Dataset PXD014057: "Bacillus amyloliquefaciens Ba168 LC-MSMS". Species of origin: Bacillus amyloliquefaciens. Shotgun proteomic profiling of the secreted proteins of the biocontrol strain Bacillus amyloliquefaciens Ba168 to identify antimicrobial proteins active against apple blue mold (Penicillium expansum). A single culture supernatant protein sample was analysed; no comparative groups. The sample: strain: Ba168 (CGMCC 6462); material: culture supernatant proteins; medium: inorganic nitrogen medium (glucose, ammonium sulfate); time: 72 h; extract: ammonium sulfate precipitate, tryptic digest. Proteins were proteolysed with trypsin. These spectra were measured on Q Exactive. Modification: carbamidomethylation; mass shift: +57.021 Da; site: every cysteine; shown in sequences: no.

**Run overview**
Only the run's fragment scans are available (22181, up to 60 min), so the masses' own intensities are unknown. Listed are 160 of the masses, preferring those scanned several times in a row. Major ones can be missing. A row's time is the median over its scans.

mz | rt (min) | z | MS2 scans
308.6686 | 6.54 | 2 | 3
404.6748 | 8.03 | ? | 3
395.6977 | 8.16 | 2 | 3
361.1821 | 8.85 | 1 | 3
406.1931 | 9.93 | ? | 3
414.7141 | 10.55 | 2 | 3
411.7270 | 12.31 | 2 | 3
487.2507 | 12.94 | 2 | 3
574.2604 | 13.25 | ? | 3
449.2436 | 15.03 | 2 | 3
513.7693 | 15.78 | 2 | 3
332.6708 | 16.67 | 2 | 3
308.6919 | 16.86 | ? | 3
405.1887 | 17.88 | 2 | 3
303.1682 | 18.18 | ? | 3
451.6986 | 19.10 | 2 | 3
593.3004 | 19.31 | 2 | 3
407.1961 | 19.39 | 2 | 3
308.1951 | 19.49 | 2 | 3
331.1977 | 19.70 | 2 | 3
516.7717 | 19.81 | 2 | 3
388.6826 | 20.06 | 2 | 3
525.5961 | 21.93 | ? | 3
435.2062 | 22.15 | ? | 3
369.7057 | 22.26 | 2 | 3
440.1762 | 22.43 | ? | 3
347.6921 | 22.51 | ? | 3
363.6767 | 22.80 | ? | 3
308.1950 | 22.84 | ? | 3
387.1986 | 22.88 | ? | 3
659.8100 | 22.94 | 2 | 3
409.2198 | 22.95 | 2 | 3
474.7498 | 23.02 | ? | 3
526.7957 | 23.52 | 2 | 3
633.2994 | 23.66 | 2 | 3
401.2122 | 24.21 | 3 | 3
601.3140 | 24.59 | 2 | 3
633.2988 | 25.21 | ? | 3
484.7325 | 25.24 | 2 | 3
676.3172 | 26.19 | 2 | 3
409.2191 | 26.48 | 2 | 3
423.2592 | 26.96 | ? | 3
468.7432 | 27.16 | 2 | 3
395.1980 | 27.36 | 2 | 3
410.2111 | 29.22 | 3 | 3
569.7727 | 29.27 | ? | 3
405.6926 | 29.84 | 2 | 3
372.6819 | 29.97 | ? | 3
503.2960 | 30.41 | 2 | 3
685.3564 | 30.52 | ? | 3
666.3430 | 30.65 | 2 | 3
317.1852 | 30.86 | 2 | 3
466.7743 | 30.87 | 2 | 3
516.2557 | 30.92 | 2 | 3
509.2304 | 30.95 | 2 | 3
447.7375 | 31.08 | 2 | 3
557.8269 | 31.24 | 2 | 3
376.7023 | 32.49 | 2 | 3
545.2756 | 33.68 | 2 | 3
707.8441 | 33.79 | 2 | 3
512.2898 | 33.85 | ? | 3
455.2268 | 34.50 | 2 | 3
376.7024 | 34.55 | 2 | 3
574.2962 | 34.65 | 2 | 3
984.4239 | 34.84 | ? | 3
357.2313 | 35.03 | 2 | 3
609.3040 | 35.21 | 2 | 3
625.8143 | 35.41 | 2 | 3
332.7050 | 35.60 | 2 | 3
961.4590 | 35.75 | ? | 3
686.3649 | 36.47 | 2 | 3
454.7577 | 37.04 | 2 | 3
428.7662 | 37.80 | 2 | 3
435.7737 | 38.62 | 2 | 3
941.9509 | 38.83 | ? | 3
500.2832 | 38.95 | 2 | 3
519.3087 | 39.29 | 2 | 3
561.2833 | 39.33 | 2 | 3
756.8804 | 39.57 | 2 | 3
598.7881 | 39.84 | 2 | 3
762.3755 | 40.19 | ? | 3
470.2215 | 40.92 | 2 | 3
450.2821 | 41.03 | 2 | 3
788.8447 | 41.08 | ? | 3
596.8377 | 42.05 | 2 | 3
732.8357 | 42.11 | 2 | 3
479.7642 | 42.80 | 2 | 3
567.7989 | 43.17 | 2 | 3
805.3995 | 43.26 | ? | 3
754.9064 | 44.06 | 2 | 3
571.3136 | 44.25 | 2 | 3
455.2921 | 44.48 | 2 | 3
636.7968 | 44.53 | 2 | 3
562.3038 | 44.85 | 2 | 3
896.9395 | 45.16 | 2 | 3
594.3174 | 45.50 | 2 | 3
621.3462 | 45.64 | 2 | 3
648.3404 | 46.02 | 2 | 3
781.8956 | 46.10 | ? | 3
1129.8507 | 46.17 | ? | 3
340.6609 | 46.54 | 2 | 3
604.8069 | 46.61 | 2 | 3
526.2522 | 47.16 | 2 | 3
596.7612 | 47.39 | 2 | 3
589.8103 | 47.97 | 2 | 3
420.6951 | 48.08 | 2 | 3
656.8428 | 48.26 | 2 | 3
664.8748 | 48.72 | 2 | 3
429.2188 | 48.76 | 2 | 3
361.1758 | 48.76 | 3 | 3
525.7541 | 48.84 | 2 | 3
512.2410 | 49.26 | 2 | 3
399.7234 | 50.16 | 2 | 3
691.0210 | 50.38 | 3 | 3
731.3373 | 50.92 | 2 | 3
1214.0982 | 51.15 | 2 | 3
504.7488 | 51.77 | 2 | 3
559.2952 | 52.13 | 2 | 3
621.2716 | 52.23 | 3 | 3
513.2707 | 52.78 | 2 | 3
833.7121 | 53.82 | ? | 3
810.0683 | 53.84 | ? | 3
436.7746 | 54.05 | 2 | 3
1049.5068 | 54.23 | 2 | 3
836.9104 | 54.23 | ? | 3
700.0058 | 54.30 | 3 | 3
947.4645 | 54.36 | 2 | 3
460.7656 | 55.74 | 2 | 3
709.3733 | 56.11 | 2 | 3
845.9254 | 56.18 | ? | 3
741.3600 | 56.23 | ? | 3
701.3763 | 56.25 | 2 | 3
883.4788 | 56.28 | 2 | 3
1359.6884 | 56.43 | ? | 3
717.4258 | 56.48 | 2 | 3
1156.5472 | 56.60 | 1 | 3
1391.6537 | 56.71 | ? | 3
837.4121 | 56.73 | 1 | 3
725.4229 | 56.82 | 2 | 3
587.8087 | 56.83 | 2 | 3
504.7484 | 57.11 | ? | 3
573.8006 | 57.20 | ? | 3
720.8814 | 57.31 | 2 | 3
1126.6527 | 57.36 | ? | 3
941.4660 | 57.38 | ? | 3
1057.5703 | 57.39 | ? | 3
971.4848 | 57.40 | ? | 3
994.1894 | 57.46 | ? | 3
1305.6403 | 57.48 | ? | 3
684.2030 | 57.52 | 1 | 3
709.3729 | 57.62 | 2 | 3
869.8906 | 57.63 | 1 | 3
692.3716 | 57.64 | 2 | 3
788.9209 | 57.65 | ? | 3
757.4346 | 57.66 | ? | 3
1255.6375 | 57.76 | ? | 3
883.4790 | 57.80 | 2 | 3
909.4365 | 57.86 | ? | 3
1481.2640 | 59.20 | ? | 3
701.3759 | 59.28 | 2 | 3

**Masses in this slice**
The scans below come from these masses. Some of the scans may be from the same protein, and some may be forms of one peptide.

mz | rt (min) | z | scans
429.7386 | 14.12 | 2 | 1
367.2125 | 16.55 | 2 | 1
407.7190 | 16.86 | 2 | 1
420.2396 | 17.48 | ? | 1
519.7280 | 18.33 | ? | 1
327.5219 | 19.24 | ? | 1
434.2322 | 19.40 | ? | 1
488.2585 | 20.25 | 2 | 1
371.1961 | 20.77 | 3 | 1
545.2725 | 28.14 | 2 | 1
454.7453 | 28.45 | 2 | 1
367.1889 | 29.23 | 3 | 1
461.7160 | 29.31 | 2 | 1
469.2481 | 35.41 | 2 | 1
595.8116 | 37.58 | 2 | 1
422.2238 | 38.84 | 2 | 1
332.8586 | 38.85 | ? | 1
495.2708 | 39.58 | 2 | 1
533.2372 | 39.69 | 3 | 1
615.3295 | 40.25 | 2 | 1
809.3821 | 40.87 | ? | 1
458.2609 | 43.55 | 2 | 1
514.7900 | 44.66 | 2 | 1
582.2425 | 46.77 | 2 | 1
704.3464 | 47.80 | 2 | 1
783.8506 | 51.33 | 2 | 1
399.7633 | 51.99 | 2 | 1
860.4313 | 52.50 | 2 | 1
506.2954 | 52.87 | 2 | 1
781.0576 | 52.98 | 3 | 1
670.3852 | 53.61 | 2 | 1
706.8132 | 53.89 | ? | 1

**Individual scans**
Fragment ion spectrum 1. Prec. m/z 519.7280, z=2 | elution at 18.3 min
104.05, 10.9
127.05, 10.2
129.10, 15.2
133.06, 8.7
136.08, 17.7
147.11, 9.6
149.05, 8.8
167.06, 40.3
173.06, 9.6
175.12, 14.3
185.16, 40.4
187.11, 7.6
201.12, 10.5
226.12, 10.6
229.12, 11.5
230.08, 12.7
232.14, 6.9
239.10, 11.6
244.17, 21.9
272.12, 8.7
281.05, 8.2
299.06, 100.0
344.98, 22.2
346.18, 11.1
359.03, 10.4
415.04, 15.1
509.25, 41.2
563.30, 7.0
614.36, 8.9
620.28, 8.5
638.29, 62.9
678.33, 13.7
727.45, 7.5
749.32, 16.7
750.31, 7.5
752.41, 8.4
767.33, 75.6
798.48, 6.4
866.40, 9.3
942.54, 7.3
Interpreted peaks:
immonium Y	136.08
b_2	173.06
y_1	175.12
y_2	232.14
b_3	272.12
y_3	346.18
y_4	509.25
y_5-H2O	620.28
y_5	638.29
y_6-H2O	749.32
y_6-NH3	750.31
y_6	767.33
y_7	866.40
Sequences that fit:
- GDVEEYNGR (99%)

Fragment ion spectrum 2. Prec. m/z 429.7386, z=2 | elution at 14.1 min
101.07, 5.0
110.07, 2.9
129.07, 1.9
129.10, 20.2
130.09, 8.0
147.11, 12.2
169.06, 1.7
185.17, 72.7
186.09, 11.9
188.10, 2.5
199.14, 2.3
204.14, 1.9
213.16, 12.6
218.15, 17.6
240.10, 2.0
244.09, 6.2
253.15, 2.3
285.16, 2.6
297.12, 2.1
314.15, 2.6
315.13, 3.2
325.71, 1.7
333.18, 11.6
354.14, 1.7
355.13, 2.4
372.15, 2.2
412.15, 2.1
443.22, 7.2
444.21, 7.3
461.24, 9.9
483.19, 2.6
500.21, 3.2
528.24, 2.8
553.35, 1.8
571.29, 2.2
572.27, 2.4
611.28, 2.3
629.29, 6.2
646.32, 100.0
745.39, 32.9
Interpreted peaks: no assignments
Sequences that fit: no peptide assigned

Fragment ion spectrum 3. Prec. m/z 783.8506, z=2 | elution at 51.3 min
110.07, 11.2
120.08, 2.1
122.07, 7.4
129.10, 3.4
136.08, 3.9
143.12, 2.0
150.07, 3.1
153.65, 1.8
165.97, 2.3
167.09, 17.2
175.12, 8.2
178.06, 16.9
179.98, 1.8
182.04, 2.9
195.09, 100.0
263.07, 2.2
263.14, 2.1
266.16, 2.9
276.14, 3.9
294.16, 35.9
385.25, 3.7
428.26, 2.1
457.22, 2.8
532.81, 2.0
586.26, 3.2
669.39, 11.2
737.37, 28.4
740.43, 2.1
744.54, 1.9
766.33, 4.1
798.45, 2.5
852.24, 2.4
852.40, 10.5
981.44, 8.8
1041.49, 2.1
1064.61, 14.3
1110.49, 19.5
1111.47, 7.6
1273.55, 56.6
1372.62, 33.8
Interpreted peaks:
immonium H	110.07
immonium F	120.08
immonium Y	136.08
a_2	167.09
y_1	175.12
b_2	195.09
VY internal	263.14
a_3	266.16
b_3-H2O	276.14
b_3	294.16
b_4	457.22
b_5	586.26
y_6	737.37
y_7	852.40
y_8	981.44
y_9	1110.49
y_10	1273.55
y_11	1372.62
Sequences that fit:
- GHVYEEDGATWFR (99%)

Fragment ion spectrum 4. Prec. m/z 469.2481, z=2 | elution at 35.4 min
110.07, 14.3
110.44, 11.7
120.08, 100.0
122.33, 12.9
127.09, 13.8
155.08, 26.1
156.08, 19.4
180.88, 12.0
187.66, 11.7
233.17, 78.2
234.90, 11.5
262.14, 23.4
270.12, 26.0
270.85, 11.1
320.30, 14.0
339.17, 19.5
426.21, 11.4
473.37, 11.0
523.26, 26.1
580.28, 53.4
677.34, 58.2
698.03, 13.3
Interpreted peaks:
immonium H	110.07
immonium F	120.08
PG-CO internal	127.09
PG internal	155.08
y_1	156.08
a_2	233.17
y_6^2+	262.14
y_3	270.12
y_8^2+	339.17
y_5	426.21
y_6	523.26
y_7	580.28
y_8	677.34
Sequences that fit:
- FIPGPGVGGH (99%)

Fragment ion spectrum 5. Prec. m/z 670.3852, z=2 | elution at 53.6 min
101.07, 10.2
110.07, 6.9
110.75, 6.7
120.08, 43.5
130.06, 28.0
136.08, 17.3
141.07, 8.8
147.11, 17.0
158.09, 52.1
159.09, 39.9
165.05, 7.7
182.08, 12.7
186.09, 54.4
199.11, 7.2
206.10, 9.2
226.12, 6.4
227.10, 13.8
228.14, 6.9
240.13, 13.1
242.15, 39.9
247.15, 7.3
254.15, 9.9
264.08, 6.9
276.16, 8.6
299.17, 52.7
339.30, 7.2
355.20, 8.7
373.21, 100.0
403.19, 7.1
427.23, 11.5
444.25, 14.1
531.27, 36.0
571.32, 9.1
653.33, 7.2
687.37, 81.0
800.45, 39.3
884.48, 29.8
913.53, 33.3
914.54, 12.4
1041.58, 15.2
Interpreted peaks:
immonium Q	101.07
y_1	147.11
a_2	158.09
b_2	186.09
PE-CO internal	199.11
PE internal	227.10
LQ internal	242.15
y_2	276.16
b_3	299.17
y_3-H2O	355.20
y_3	373.21
b_4	427.23
y_4	444.25
y_5	531.27
y_7	687.37
y_8	800.45
y_9	913.53
y_10	1041.58
Sequences that fit:
- NALQLIGVSAPEK (99%)

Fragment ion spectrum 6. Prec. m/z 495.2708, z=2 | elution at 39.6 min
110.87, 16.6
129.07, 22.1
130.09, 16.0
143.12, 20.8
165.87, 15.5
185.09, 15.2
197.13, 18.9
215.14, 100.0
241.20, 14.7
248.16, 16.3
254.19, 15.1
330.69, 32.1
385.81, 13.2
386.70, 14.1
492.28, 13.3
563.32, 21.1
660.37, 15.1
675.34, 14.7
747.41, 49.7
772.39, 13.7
Interpreted peaks:
y_1-NH3	130.09
SP internal	185.09
a_2	215.14
y_2	248.16
y_6^2+	330.69
y_5	563.32
y_6	660.37
y_7	747.41
Sequences that fit:
- EISPALMTK (99%)

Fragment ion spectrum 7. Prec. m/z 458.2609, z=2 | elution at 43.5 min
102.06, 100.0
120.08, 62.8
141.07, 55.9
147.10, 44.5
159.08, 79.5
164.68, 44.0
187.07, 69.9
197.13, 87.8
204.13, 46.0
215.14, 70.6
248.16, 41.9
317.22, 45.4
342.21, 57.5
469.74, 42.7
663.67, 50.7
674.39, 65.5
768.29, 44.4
Interpreted peaks:
immonium E	102.06
a_2	159.08
b_2	187.07
y_2	204.13
y_3	317.22
Sequences that fit:
- GEDIIAIGK (45%)

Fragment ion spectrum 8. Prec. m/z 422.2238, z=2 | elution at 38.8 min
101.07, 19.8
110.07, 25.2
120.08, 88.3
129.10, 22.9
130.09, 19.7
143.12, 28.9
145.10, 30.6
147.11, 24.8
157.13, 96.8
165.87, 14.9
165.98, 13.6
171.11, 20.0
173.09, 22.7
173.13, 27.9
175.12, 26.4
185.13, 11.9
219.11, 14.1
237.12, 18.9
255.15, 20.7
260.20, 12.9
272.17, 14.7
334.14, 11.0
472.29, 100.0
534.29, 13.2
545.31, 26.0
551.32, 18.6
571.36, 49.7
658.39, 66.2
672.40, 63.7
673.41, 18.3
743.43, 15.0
Interpreted peaks: no assignments
Sequences that fit: no peptide assigned

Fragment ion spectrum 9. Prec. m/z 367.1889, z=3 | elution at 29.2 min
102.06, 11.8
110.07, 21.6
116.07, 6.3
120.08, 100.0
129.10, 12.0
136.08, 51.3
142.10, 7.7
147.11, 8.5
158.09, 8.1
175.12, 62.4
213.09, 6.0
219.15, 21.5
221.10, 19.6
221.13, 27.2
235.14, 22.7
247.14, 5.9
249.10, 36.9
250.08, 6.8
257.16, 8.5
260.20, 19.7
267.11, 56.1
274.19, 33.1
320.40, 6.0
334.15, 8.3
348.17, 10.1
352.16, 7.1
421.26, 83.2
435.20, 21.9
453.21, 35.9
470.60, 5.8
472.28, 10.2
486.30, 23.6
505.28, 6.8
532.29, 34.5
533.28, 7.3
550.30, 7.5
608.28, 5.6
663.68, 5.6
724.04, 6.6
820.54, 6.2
Interpreted peaks:
a_1	102.06
immonium H	110.07
immonium F	120.08
y_1-NH3	158.09
y_1	175.12
FV-CO internal	219.15
FV internal	247.14
b_2-H2O	249.10
y_2-NH3	257.16
b_2	267.11
y_2	274.19
b_3-H2O	348.17
y_3	421.26
b_4-H2O	435.20
b_4	453.21
y_4-H2O	532.29
y_4	550.30
Sequences that fit:
- EHVSPEFVR (99%)

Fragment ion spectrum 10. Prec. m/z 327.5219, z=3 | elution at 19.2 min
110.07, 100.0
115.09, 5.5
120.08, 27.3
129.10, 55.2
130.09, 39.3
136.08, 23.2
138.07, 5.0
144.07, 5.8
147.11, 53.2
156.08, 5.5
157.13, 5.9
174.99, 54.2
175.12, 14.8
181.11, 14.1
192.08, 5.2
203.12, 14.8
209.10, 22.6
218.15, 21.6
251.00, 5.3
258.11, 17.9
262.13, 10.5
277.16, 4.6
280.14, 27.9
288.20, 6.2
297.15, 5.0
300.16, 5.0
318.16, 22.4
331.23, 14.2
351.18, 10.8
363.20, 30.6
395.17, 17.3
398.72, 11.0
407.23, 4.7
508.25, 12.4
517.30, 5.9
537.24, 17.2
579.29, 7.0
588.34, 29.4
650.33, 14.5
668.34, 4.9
Interpreted peaks:
immonium H	110.07
y_1-H2O	129.10
y_1-NH3	130.09
y_1	147.11
a_2	157.13
AH-CO internal	181.11
AH internal	209.10
y_2	218.15
AAD internal	258.11
AAH internal	280.14
ADL internal	300.16
y_3	331.23
AAHA internal	351.18
y_7^2+	363.20
HAAD internal	395.17
y_8^2+	398.72
y_5	517.30
y_6	588.34
b_7	650.33
Sequences that fit:
- IAAHAADLAK (99%)

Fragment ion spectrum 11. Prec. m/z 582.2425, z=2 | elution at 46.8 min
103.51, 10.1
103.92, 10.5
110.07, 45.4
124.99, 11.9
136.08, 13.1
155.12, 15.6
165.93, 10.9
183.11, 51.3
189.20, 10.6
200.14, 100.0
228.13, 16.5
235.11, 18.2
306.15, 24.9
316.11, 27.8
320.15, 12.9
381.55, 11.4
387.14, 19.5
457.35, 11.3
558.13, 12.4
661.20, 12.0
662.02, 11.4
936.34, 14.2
Interpreted peaks:
immonium H	110.07
a_2	200.14
b_2	228.13
y_2	316.11
y_3	387.14
y_8	936.34
Sequences that fit:
- NLTDAFDAHC (90%)

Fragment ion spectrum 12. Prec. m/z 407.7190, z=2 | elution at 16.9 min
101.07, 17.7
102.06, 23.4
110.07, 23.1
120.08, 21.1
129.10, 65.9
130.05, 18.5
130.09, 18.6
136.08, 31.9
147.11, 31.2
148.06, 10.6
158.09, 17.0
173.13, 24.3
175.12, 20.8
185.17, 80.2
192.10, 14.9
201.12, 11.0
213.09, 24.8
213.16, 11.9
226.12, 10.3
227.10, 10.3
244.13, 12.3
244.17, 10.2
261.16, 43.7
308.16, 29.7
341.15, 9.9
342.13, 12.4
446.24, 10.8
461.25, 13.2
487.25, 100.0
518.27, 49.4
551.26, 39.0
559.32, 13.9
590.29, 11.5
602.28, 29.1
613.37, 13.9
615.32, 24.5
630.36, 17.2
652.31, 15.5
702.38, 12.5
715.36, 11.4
Interpreted peaks:
immonium E	102.06
y_1-H2O	129.10
y_1-NH3	130.09
y_1	147.11
a_2	185.17
b_2	213.16
y_4^2+	244.13
y_2	261.16
PEN internal	341.15
DPE internal	342.13
y_4	487.25
y_5	602.28
y_6	715.36
Sequences that fit:
- VIDPENK (99%)

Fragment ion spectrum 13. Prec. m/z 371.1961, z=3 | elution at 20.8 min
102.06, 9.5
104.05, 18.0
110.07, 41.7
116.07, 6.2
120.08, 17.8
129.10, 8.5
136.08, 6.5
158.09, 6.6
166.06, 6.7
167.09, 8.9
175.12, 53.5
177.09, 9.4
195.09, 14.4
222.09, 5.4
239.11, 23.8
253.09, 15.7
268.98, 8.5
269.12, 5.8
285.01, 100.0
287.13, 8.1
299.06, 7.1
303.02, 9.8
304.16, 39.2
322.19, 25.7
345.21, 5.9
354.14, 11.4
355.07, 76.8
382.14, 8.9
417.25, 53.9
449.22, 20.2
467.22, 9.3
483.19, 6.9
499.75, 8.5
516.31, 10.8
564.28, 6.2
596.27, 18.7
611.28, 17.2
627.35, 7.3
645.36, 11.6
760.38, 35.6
Interpreted peaks:
immonium E	102.06
immonium H	110.07
y_1-NH3	158.09
y_1	175.12
TH internal	239.11
HD internal	253.09
y_2-NH3	287.13
y_2	304.16
THD internal	354.14
HDE internal	382.14
y_3	417.25
y_7^2+	449.22
b_4	467.22
THDE internal	483.19
y_8^2+	499.75
y_4	516.31
b_5	596.27
y_5-H2O	627.35
y_5	645.36
y_6	760.38
Sequences that fit:
- LTHDEVIER (99%)

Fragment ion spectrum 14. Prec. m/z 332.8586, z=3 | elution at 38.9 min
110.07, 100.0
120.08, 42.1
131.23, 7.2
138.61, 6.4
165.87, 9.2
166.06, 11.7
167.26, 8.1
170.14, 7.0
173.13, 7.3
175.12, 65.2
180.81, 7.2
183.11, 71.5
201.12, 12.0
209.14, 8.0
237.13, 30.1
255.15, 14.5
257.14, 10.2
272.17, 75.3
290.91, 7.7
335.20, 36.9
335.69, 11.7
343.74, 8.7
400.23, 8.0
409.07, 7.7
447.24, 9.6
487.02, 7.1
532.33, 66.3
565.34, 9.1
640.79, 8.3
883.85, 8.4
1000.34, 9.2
Interpreted peaks:
immonium H	110.07
immonium F	120.08
y_1	175.12
a_2	201.12
VH-CO internal	209.14
VH internal	237.13
y_2-NH3	255.15
y_2	272.17
y_5^2+	335.20
b_4-H2O	447.24
y_4	532.33
Sequences that fit:
- EVVHFIPR (98%)

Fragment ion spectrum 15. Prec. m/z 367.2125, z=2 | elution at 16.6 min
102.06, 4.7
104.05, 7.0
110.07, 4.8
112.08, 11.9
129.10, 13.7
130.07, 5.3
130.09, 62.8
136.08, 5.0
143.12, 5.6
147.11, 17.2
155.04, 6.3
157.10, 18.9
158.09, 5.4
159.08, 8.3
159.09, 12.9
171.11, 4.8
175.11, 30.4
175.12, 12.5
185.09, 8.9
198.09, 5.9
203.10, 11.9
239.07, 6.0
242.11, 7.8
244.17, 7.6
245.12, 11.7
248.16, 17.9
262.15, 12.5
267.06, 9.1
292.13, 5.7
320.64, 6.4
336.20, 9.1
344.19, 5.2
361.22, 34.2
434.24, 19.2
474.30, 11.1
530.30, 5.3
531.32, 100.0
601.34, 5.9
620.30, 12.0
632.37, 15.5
Interpreted peaks:
GI-CO internal	143.12
y_1-NH3	158.09
TG internal	159.08
GI internal	171.11
a_2	175.11
y_1	175.12
b_2-H2O	185.09
b_2	203.10
b_3-H2O	242.11
y_2-NH3	245.12
y_2	262.15
y_3-NH3	344.19
y_3	361.22
y_4	474.30
y_5	531.32
y_6	632.37
Sequences that fit:
- TTGIVSR (98%)

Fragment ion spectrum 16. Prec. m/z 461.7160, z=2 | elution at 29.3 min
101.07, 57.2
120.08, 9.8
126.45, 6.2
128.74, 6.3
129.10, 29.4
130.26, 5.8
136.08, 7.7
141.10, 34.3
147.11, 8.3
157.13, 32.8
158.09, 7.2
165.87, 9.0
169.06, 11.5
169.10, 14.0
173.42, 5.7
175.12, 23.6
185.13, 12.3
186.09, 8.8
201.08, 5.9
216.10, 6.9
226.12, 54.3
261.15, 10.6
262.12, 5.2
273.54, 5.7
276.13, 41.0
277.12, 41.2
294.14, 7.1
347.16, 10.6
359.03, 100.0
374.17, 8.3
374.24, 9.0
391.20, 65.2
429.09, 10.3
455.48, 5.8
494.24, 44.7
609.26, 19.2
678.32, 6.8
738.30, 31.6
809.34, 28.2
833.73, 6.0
Interpreted peaks:
immonium F	120.08
a_2	157.13
y_1-NH3	158.09
y_1	175.12
b_2	185.13
y_3	347.16
y_4	494.24
y_5	609.26
y_6	738.30
y_7	809.34
Sequences that fit:
- LAEDFGDR (99%)

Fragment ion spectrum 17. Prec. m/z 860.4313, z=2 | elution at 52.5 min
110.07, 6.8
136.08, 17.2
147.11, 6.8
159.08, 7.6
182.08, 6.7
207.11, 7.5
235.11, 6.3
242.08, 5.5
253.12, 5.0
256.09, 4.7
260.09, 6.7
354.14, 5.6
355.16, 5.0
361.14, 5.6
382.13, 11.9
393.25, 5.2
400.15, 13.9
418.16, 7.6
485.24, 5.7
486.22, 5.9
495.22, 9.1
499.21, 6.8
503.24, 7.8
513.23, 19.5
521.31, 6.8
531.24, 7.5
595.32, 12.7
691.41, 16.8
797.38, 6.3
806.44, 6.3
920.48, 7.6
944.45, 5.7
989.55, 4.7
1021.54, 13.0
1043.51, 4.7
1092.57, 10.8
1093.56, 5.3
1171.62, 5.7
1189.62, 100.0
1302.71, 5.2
Interpreted peaks:
y_1	147.11
b_2	159.08
GSD-H2O internal	242.08
GSD internal	260.09
TGSD internal	361.14
y_3	393.25
b_5-H2O	400.15
b_5	418.16
PATND internal	499.21
b_6-H2O	513.23
y_4	521.31
b_6	531.24
y_11^2+	595.32
y_6	691.41
y_7	806.44
y_8	920.48
y_9	1021.54
y_10	1092.57
y_11-H2O	1171.62
y_11	1189.62
y_12	1302.71
Sequences that fit:
- GTGSDLPATNDGLQFVK (99%)

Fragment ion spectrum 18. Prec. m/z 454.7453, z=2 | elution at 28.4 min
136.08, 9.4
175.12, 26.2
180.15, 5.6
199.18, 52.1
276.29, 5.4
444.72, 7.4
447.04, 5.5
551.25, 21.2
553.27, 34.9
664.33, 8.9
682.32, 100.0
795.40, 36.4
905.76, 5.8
Interpreted peaks:
immonium Y	136.08
y_1	175.12
a_2	199.18
y_4	553.27
y_5	682.32
y_6	795.40
Sequences that fit:
- LLENTYR (99%)

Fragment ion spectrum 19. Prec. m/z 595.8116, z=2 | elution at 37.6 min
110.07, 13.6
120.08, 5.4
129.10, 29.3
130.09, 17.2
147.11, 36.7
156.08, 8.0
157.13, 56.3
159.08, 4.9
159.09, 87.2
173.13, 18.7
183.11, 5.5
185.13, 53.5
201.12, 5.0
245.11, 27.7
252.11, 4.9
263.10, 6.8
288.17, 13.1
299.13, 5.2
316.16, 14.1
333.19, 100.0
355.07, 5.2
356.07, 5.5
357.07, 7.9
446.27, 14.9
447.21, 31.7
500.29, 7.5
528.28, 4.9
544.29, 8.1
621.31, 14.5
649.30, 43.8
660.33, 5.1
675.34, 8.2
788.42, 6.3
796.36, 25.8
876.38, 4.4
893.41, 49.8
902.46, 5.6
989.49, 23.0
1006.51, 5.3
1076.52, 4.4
Interpreted peaks:
immonium H	110.07
a_2	157.13
b_2	185.13
y_2	245.11
PSN internal	299.13
y_8^2+	447.21
PSNVNH internal	649.30
y_7	796.36
y_8-NH3	876.38
y_8	893.41
Sequences that fit:
- AIIPSNVNHPE (85%)

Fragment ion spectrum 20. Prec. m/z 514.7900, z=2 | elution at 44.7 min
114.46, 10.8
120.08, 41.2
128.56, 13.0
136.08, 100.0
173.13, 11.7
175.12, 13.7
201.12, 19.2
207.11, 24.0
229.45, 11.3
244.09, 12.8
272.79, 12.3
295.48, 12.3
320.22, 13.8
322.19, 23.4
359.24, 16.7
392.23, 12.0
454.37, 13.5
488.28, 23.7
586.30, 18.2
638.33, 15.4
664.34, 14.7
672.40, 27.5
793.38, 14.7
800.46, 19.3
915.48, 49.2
Interpreted peaks:
y_1	175.12
a_2	201.12
y_3	359.24
y_4	488.28
y_6	672.40
y_7	800.46
y_8	915.48
Sequences that fit:
- IDQALEALR (99%)

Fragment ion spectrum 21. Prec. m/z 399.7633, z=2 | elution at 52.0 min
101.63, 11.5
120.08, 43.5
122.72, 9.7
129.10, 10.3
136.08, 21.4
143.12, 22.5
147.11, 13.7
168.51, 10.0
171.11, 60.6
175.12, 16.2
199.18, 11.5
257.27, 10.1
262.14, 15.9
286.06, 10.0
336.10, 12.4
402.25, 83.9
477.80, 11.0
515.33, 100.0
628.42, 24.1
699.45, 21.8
Interpreted peaks:
a_2	143.12
b_2	171.11
y_1	175.12
y_4	402.25
y_5	515.33
y_6	628.42
y_7	699.45
Sequences that fit:
- VALLLGGR (45%)
- VLALLGGR (30%)
The order of two neighbouring residues is in doubt.

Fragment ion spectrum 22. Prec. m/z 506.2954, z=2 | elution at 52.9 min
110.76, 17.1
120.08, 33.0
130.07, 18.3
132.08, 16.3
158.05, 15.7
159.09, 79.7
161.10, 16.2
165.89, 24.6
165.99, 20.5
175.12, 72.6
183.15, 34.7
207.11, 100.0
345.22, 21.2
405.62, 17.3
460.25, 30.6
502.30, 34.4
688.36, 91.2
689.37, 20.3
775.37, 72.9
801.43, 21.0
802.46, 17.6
Interpreted peaks:
y_1	175.12
a_2	183.15
y_4	502.30
y_6	688.36
y_7	801.43
Sequences that fit:
- IPLADIVDR (85%)

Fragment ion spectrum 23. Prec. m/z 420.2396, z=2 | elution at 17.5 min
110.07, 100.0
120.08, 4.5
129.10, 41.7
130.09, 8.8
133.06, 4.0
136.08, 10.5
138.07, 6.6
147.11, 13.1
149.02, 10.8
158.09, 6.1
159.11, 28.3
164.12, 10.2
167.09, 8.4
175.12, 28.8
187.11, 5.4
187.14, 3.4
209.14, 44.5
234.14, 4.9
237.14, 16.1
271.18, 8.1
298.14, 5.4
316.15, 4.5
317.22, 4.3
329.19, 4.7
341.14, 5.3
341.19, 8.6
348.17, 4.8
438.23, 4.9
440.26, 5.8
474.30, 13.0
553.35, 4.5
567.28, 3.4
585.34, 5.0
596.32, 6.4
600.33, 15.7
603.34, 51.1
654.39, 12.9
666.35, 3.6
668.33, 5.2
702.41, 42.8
Interpreted peaks:
immonium H	110.07
y_1-NH3	158.09
SV-CO internal	159.11
y_1	175.12
SV internal	187.11
a_2	209.14
b_2	237.14
y_2-NH3	271.18
VES-H2O internal	298.14
VES internal	316.15
b_3-H2O	348.17
y_4	474.30
y_5-H2O	585.34
y_5	603.34
y_6	702.41
Sequences that fit:
- HVESVIR (99%)

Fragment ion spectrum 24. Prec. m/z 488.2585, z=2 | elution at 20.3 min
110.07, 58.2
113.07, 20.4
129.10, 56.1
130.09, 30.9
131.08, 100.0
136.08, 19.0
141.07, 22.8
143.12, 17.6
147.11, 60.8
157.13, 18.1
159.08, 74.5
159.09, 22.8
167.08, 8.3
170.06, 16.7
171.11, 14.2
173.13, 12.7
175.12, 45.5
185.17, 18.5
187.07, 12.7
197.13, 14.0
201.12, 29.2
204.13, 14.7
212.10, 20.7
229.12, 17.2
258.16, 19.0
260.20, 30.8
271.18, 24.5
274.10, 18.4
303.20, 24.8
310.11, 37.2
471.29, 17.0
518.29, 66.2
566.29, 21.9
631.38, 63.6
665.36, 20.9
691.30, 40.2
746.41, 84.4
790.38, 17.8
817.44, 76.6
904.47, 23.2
Interpreted peaks:
y_1-H2O	129.10
y_1-NH3	130.09
a_2	131.08
b_2-H2O	141.07
y_1	147.11
b_2	159.08
LS-CO internal	173.13
AD internal	187.07
LS internal	201.12
b_3-H2O	212.10
DL internal	229.12
SAD internal	274.10
y_3	303.20
y_5	518.29
y_6	631.38
y_7	746.41
y_8	817.44
y_9	904.47
Sequences that fit:
- ASADLSQGVK (99%)

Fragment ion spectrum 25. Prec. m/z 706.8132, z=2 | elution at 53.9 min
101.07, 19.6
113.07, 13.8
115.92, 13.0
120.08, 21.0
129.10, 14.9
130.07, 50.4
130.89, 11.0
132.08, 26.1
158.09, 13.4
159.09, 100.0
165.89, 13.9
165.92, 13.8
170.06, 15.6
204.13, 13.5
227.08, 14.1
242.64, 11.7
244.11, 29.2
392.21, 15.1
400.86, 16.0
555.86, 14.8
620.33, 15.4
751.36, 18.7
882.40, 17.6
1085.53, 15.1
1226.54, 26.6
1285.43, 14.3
Interpreted peaks:
y_1-H2O	129.10
immonium W	159.09
y_2	204.13
b_2	244.11
y_4	392.21
y_6	620.33
y_7	751.36
y_8	882.40
y_12	1226.54
Sequences that fit:
- WGADTMMDLSTGK (99%)

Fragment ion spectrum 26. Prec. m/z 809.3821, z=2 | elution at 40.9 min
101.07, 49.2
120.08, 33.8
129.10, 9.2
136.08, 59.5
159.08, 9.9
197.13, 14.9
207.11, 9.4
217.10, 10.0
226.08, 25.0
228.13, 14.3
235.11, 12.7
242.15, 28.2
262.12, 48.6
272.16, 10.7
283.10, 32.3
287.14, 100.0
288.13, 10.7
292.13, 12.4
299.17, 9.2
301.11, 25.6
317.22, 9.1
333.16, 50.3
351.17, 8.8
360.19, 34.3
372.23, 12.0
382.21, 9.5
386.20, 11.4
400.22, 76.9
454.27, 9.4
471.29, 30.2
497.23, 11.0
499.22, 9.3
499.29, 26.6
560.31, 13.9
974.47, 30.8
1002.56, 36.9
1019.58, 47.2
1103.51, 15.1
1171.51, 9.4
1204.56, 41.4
Interpreted peaks:
y_1-H2O	129.10
b_2-H2O	226.08
GLT internal	272.16
b_3-H2O	283.10
b_3	301.11
y_3	317.22
NGLT internal	386.20
b_5-H2O	497.23
y_5	560.31
y_9	974.47
y_10	1103.51
y_11	1204.56
Sequences that fit:
- ENGLTEDEAVNEGLK (90%)

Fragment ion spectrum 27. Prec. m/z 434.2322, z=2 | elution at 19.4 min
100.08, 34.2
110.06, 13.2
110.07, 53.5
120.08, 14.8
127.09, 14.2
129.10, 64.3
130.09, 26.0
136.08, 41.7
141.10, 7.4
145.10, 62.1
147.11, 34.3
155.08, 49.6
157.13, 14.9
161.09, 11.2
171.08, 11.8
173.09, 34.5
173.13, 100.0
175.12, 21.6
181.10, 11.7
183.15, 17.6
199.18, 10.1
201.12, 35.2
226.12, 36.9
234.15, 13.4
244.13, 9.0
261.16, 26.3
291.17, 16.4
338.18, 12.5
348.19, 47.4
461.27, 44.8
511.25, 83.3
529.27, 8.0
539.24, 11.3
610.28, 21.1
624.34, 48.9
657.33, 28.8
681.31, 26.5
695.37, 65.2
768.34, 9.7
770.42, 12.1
Interpreted peaks:
y_1-H2O	129.10
y_1-NH3	130.09
immonium Y	136.08
a_2	145.10
y_1	147.11
b_2-H2O	155.08
b_2	173.09
b_3-H2O	226.12
y_2	234.15
b_3	244.13
y_3	291.17
y_4	348.19
y_5	511.25
y_6	624.34
y_7	695.37
Sequences that fit:
- ATALYGGSK (99%)

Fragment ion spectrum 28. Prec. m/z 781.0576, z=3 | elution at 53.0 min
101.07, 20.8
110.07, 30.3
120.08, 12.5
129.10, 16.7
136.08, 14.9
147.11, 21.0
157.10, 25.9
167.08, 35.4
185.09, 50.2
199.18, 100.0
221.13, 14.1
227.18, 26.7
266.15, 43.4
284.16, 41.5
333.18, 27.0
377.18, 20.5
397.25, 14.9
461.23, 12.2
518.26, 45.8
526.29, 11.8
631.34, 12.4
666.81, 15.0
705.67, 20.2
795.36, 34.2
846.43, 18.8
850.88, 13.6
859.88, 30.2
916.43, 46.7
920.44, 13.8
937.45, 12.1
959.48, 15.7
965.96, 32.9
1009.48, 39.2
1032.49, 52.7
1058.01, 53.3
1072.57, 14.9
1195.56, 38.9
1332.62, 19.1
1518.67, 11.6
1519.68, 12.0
Interpreted peaks:
immonium Q	101.07
immonium H	110.07
y_1-H2O	129.10
immonium Y	136.08
y_1	147.11
PS-CO internal	157.10
PS-H2O internal	167.08
PS internal	185.09
a_2	199.18
b_2	227.18
PSV-H2O internal	266.15
PSV internal	284.16
y_3	333.18
IPSV internal	397.25
y_4	461.23
y_5	518.26
PSVLE internal	526.29
y_6	631.34
y_12^2+	666.81
y_20^3+	705.67
y_15^2+	795.36
y_8	846.43
y_16-H2O^2+	850.88
y_16^2+	859.88
y_17^2+	916.43
y_18^2+	965.96
y_19^2+	1009.48
y_10	1032.49
y_20^2+	1058.01
y_11	1195.56
y_12	1332.62
y_14	1518.67
y_14 13C	1519.68
Sequences that fit:
- LIPSVLEAGEHYGETNIGQGEK (99%)

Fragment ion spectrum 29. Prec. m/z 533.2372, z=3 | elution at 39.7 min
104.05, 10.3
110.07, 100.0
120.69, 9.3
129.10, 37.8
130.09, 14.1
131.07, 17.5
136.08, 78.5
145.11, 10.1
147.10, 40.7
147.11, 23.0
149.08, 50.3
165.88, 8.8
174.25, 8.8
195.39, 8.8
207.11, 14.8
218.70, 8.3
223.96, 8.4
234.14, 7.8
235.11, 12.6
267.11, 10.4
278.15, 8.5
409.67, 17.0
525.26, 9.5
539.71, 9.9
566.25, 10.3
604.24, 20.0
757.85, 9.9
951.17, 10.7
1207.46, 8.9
Interpreted peaks:
immonium M	104.05
immonium H	110.07
y_1-H2O	129.10
y_1-NH3	130.09
y_1	147.11
b_2	267.11
y_2	278.15
b_7^2+	409.67
b_9^2+	539.71
b_5	566.25
b_10^2+	604.24
b_10	1207.46
Sequences that fit:
- HEIEGHDMEEIMK (99%)

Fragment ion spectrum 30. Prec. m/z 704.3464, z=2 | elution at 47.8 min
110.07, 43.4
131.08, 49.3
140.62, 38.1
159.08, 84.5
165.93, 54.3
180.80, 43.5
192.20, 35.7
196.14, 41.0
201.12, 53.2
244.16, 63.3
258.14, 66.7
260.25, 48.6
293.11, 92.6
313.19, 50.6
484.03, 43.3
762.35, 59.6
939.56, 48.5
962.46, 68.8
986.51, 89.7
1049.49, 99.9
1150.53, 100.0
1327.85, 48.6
Interpreted peaks:
a_2	131.08
b_2	159.08
b_3	258.14
y_6	762.35
y_8	962.46
y_9	1049.49
y_10	1150.53
Sequences that fit:
- SAVTSSIEEEVEK (90%)

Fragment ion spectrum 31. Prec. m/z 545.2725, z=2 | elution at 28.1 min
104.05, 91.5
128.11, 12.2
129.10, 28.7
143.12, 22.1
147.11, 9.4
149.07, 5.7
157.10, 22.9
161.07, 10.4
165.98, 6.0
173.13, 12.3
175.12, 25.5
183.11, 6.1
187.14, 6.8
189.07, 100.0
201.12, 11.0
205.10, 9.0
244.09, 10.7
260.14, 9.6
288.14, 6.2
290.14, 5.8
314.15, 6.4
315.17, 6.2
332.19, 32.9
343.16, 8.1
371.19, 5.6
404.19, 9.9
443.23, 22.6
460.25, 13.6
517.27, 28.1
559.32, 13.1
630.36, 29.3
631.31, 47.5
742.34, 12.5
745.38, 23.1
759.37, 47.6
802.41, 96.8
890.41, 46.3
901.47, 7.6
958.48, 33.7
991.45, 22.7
Interpreted peaks:
immonium M	104.05
y_1-H2O	129.10
y_1	147.11
GV internal	157.10
a_2	161.07
b_2	189.07
y_2-NH3	201.12
GDA internal	244.09
a_3	260.14
b_3	288.14
y_3-NH3	315.17
y_3	332.19
VGDA internal	343.16
y_4-NH3	443.23
y_4	460.25
y_5	559.32
y_6	630.36
y_7	745.38
y_8	802.41
y_9	901.47
y_10	958.48
Sequences that fit:
- MGVGDAVQNAK (99%)

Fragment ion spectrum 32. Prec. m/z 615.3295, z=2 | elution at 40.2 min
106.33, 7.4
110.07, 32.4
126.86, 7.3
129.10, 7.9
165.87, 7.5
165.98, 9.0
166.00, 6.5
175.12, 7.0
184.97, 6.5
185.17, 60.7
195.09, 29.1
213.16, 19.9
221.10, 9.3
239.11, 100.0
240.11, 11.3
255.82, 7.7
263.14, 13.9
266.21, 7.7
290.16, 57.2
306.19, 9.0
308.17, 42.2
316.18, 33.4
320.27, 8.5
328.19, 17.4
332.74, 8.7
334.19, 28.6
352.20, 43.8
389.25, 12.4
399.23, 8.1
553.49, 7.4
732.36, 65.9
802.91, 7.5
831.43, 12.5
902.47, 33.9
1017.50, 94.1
Interpreted peaks:
y_1	175.12
a_2	185.17
b_2	213.16
b_3	328.19
y_3	389.25
b_4	399.23
y_6	732.36
y_7	831.43
y_8	902.47
y_9	1017.50
Sequences that fit:
- VLDAVNNDLTR (99%)

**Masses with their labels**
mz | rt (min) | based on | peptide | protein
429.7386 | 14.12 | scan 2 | not assigned | -
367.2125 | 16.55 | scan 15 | TTGIVSR | thiC
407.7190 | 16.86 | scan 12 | VIDPENK | argS
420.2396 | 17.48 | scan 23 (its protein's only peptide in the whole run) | HVESVIR | Tex family protein (A0AAP3YG77) (rests on one peptide)
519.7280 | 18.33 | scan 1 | GDVEEYNGR | thiC
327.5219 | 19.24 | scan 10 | IAAHAADLAK | thiC
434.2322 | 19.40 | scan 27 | ATALYGGSK | Phage tail sheath protein (A0AAP7N9A6)
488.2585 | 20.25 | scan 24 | ASADLSQGVK | Phage tail sheath protein (A0AAP7N9A6)
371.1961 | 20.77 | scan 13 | LTHDEVIER | Phage tail sheath protein (A0AAP7N9A6)
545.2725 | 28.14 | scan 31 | MGVGDAVQNAK | rplE
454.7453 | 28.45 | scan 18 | LLENTYR | UDP-glucose 6-dehydrogenase (A0AAP7N994)
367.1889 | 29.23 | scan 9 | EHVSPEFVR | thiC
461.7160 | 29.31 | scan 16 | LAEDFGDR | argS
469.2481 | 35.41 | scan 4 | FIPGPGVGGH | UDP-glucose 6-dehydrogenase (A0AAP7N994)
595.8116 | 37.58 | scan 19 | AIIPSNVNHPE | thiC
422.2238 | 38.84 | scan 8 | not assigned | -
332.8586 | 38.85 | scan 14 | EVVHFIPR | BrxA/BrxB family bacilliredoxin (A0AAP3YBQ4)
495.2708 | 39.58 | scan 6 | EISPALMTK | rplE
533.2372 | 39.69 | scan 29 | HEIEGHDMEEIMK | BrxA/BrxB family bacilliredoxin (A0AAP3YBQ4)
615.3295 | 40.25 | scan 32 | VLDAVNNDLTR | Phage tail sheath protein (A0AAP7N9A6)
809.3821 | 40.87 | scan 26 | ENGLTEDEAVNEGLK | thiC
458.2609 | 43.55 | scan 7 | GEDIIAIGK (only a guess) | argS, if the peptide is right
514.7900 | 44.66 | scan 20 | IDQALEALR | argS
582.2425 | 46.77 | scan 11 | NLTDAFDAHC | BrxA/BrxB family bacilliredoxin (A0AAP3YBQ4)
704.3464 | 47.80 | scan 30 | SAVTSSIEEEVEK | thiC
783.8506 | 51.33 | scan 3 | GHVYEEDGATWFR | argS
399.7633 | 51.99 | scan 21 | VALLLGGR (only a guess) | -
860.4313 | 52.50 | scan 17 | GTGSDLPATNDGLQFVK | Phage tail sheath protein (A0AAP7N9A6)
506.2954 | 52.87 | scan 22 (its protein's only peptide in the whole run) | IPLADIVDR | opuAB (rests on one peptide)
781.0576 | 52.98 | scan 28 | LIPSVLEAGEHYGETNIGQGEK | argS
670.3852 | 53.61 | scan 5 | NALQLIGVSAPEK | argS
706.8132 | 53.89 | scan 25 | WGADTMMDLSTGK | thiC

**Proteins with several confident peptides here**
- Scans 1, 9, 10, 15, 19, 25, 26 and 30: 8 peptides of Phosphomethylpyrimidine synthase (thiC, A0AAP3YG17). These scans cover residues 90-98, 154-162, 170-180, 201-213, 220-232, 306-312, 477-486 and 561-575 of its 590 residues.
- Scans 3, 5, 12, 16, 20 and 28: 6 peptides of Arginine--tRNA ligase (argS, A0AAP3YD24). These scans cover residues 103-124, 214-221, 272-280, 283-295, 518-524 and 543-555 of its 556 residues. Scan 7 may belong here too.
- Scans 4 and 18: 2 peptides of UDP-glucose 6-dehydrogenase (BKP66_08800, A0AAP7N994). These scans cover residues 231-237 and 275-284 of its 444 residues.
- Scans 6 and 31: 2 peptides of Large ribosomal subunit protein uL5 (rplE, A0A9Q3QJD3). These scans cover residues 11-19 and 38-48 of its 179 residues.
- Scans 11, 14 and 29: 3 peptides of BrxA/BrxB family bacilliredoxin (PV946_00865, A0AAP3YBQ4). These scans cover residues 114-144 of its 144 residues.
- Scans 13, 17, 24, 27 and 32: 5 peptides of Phage tail sheath protein (BKP66_03110, A0AAP7N9A6). These scans cover residues 97-115, 317-325, 370-380 and 391-407 of its 465 residues.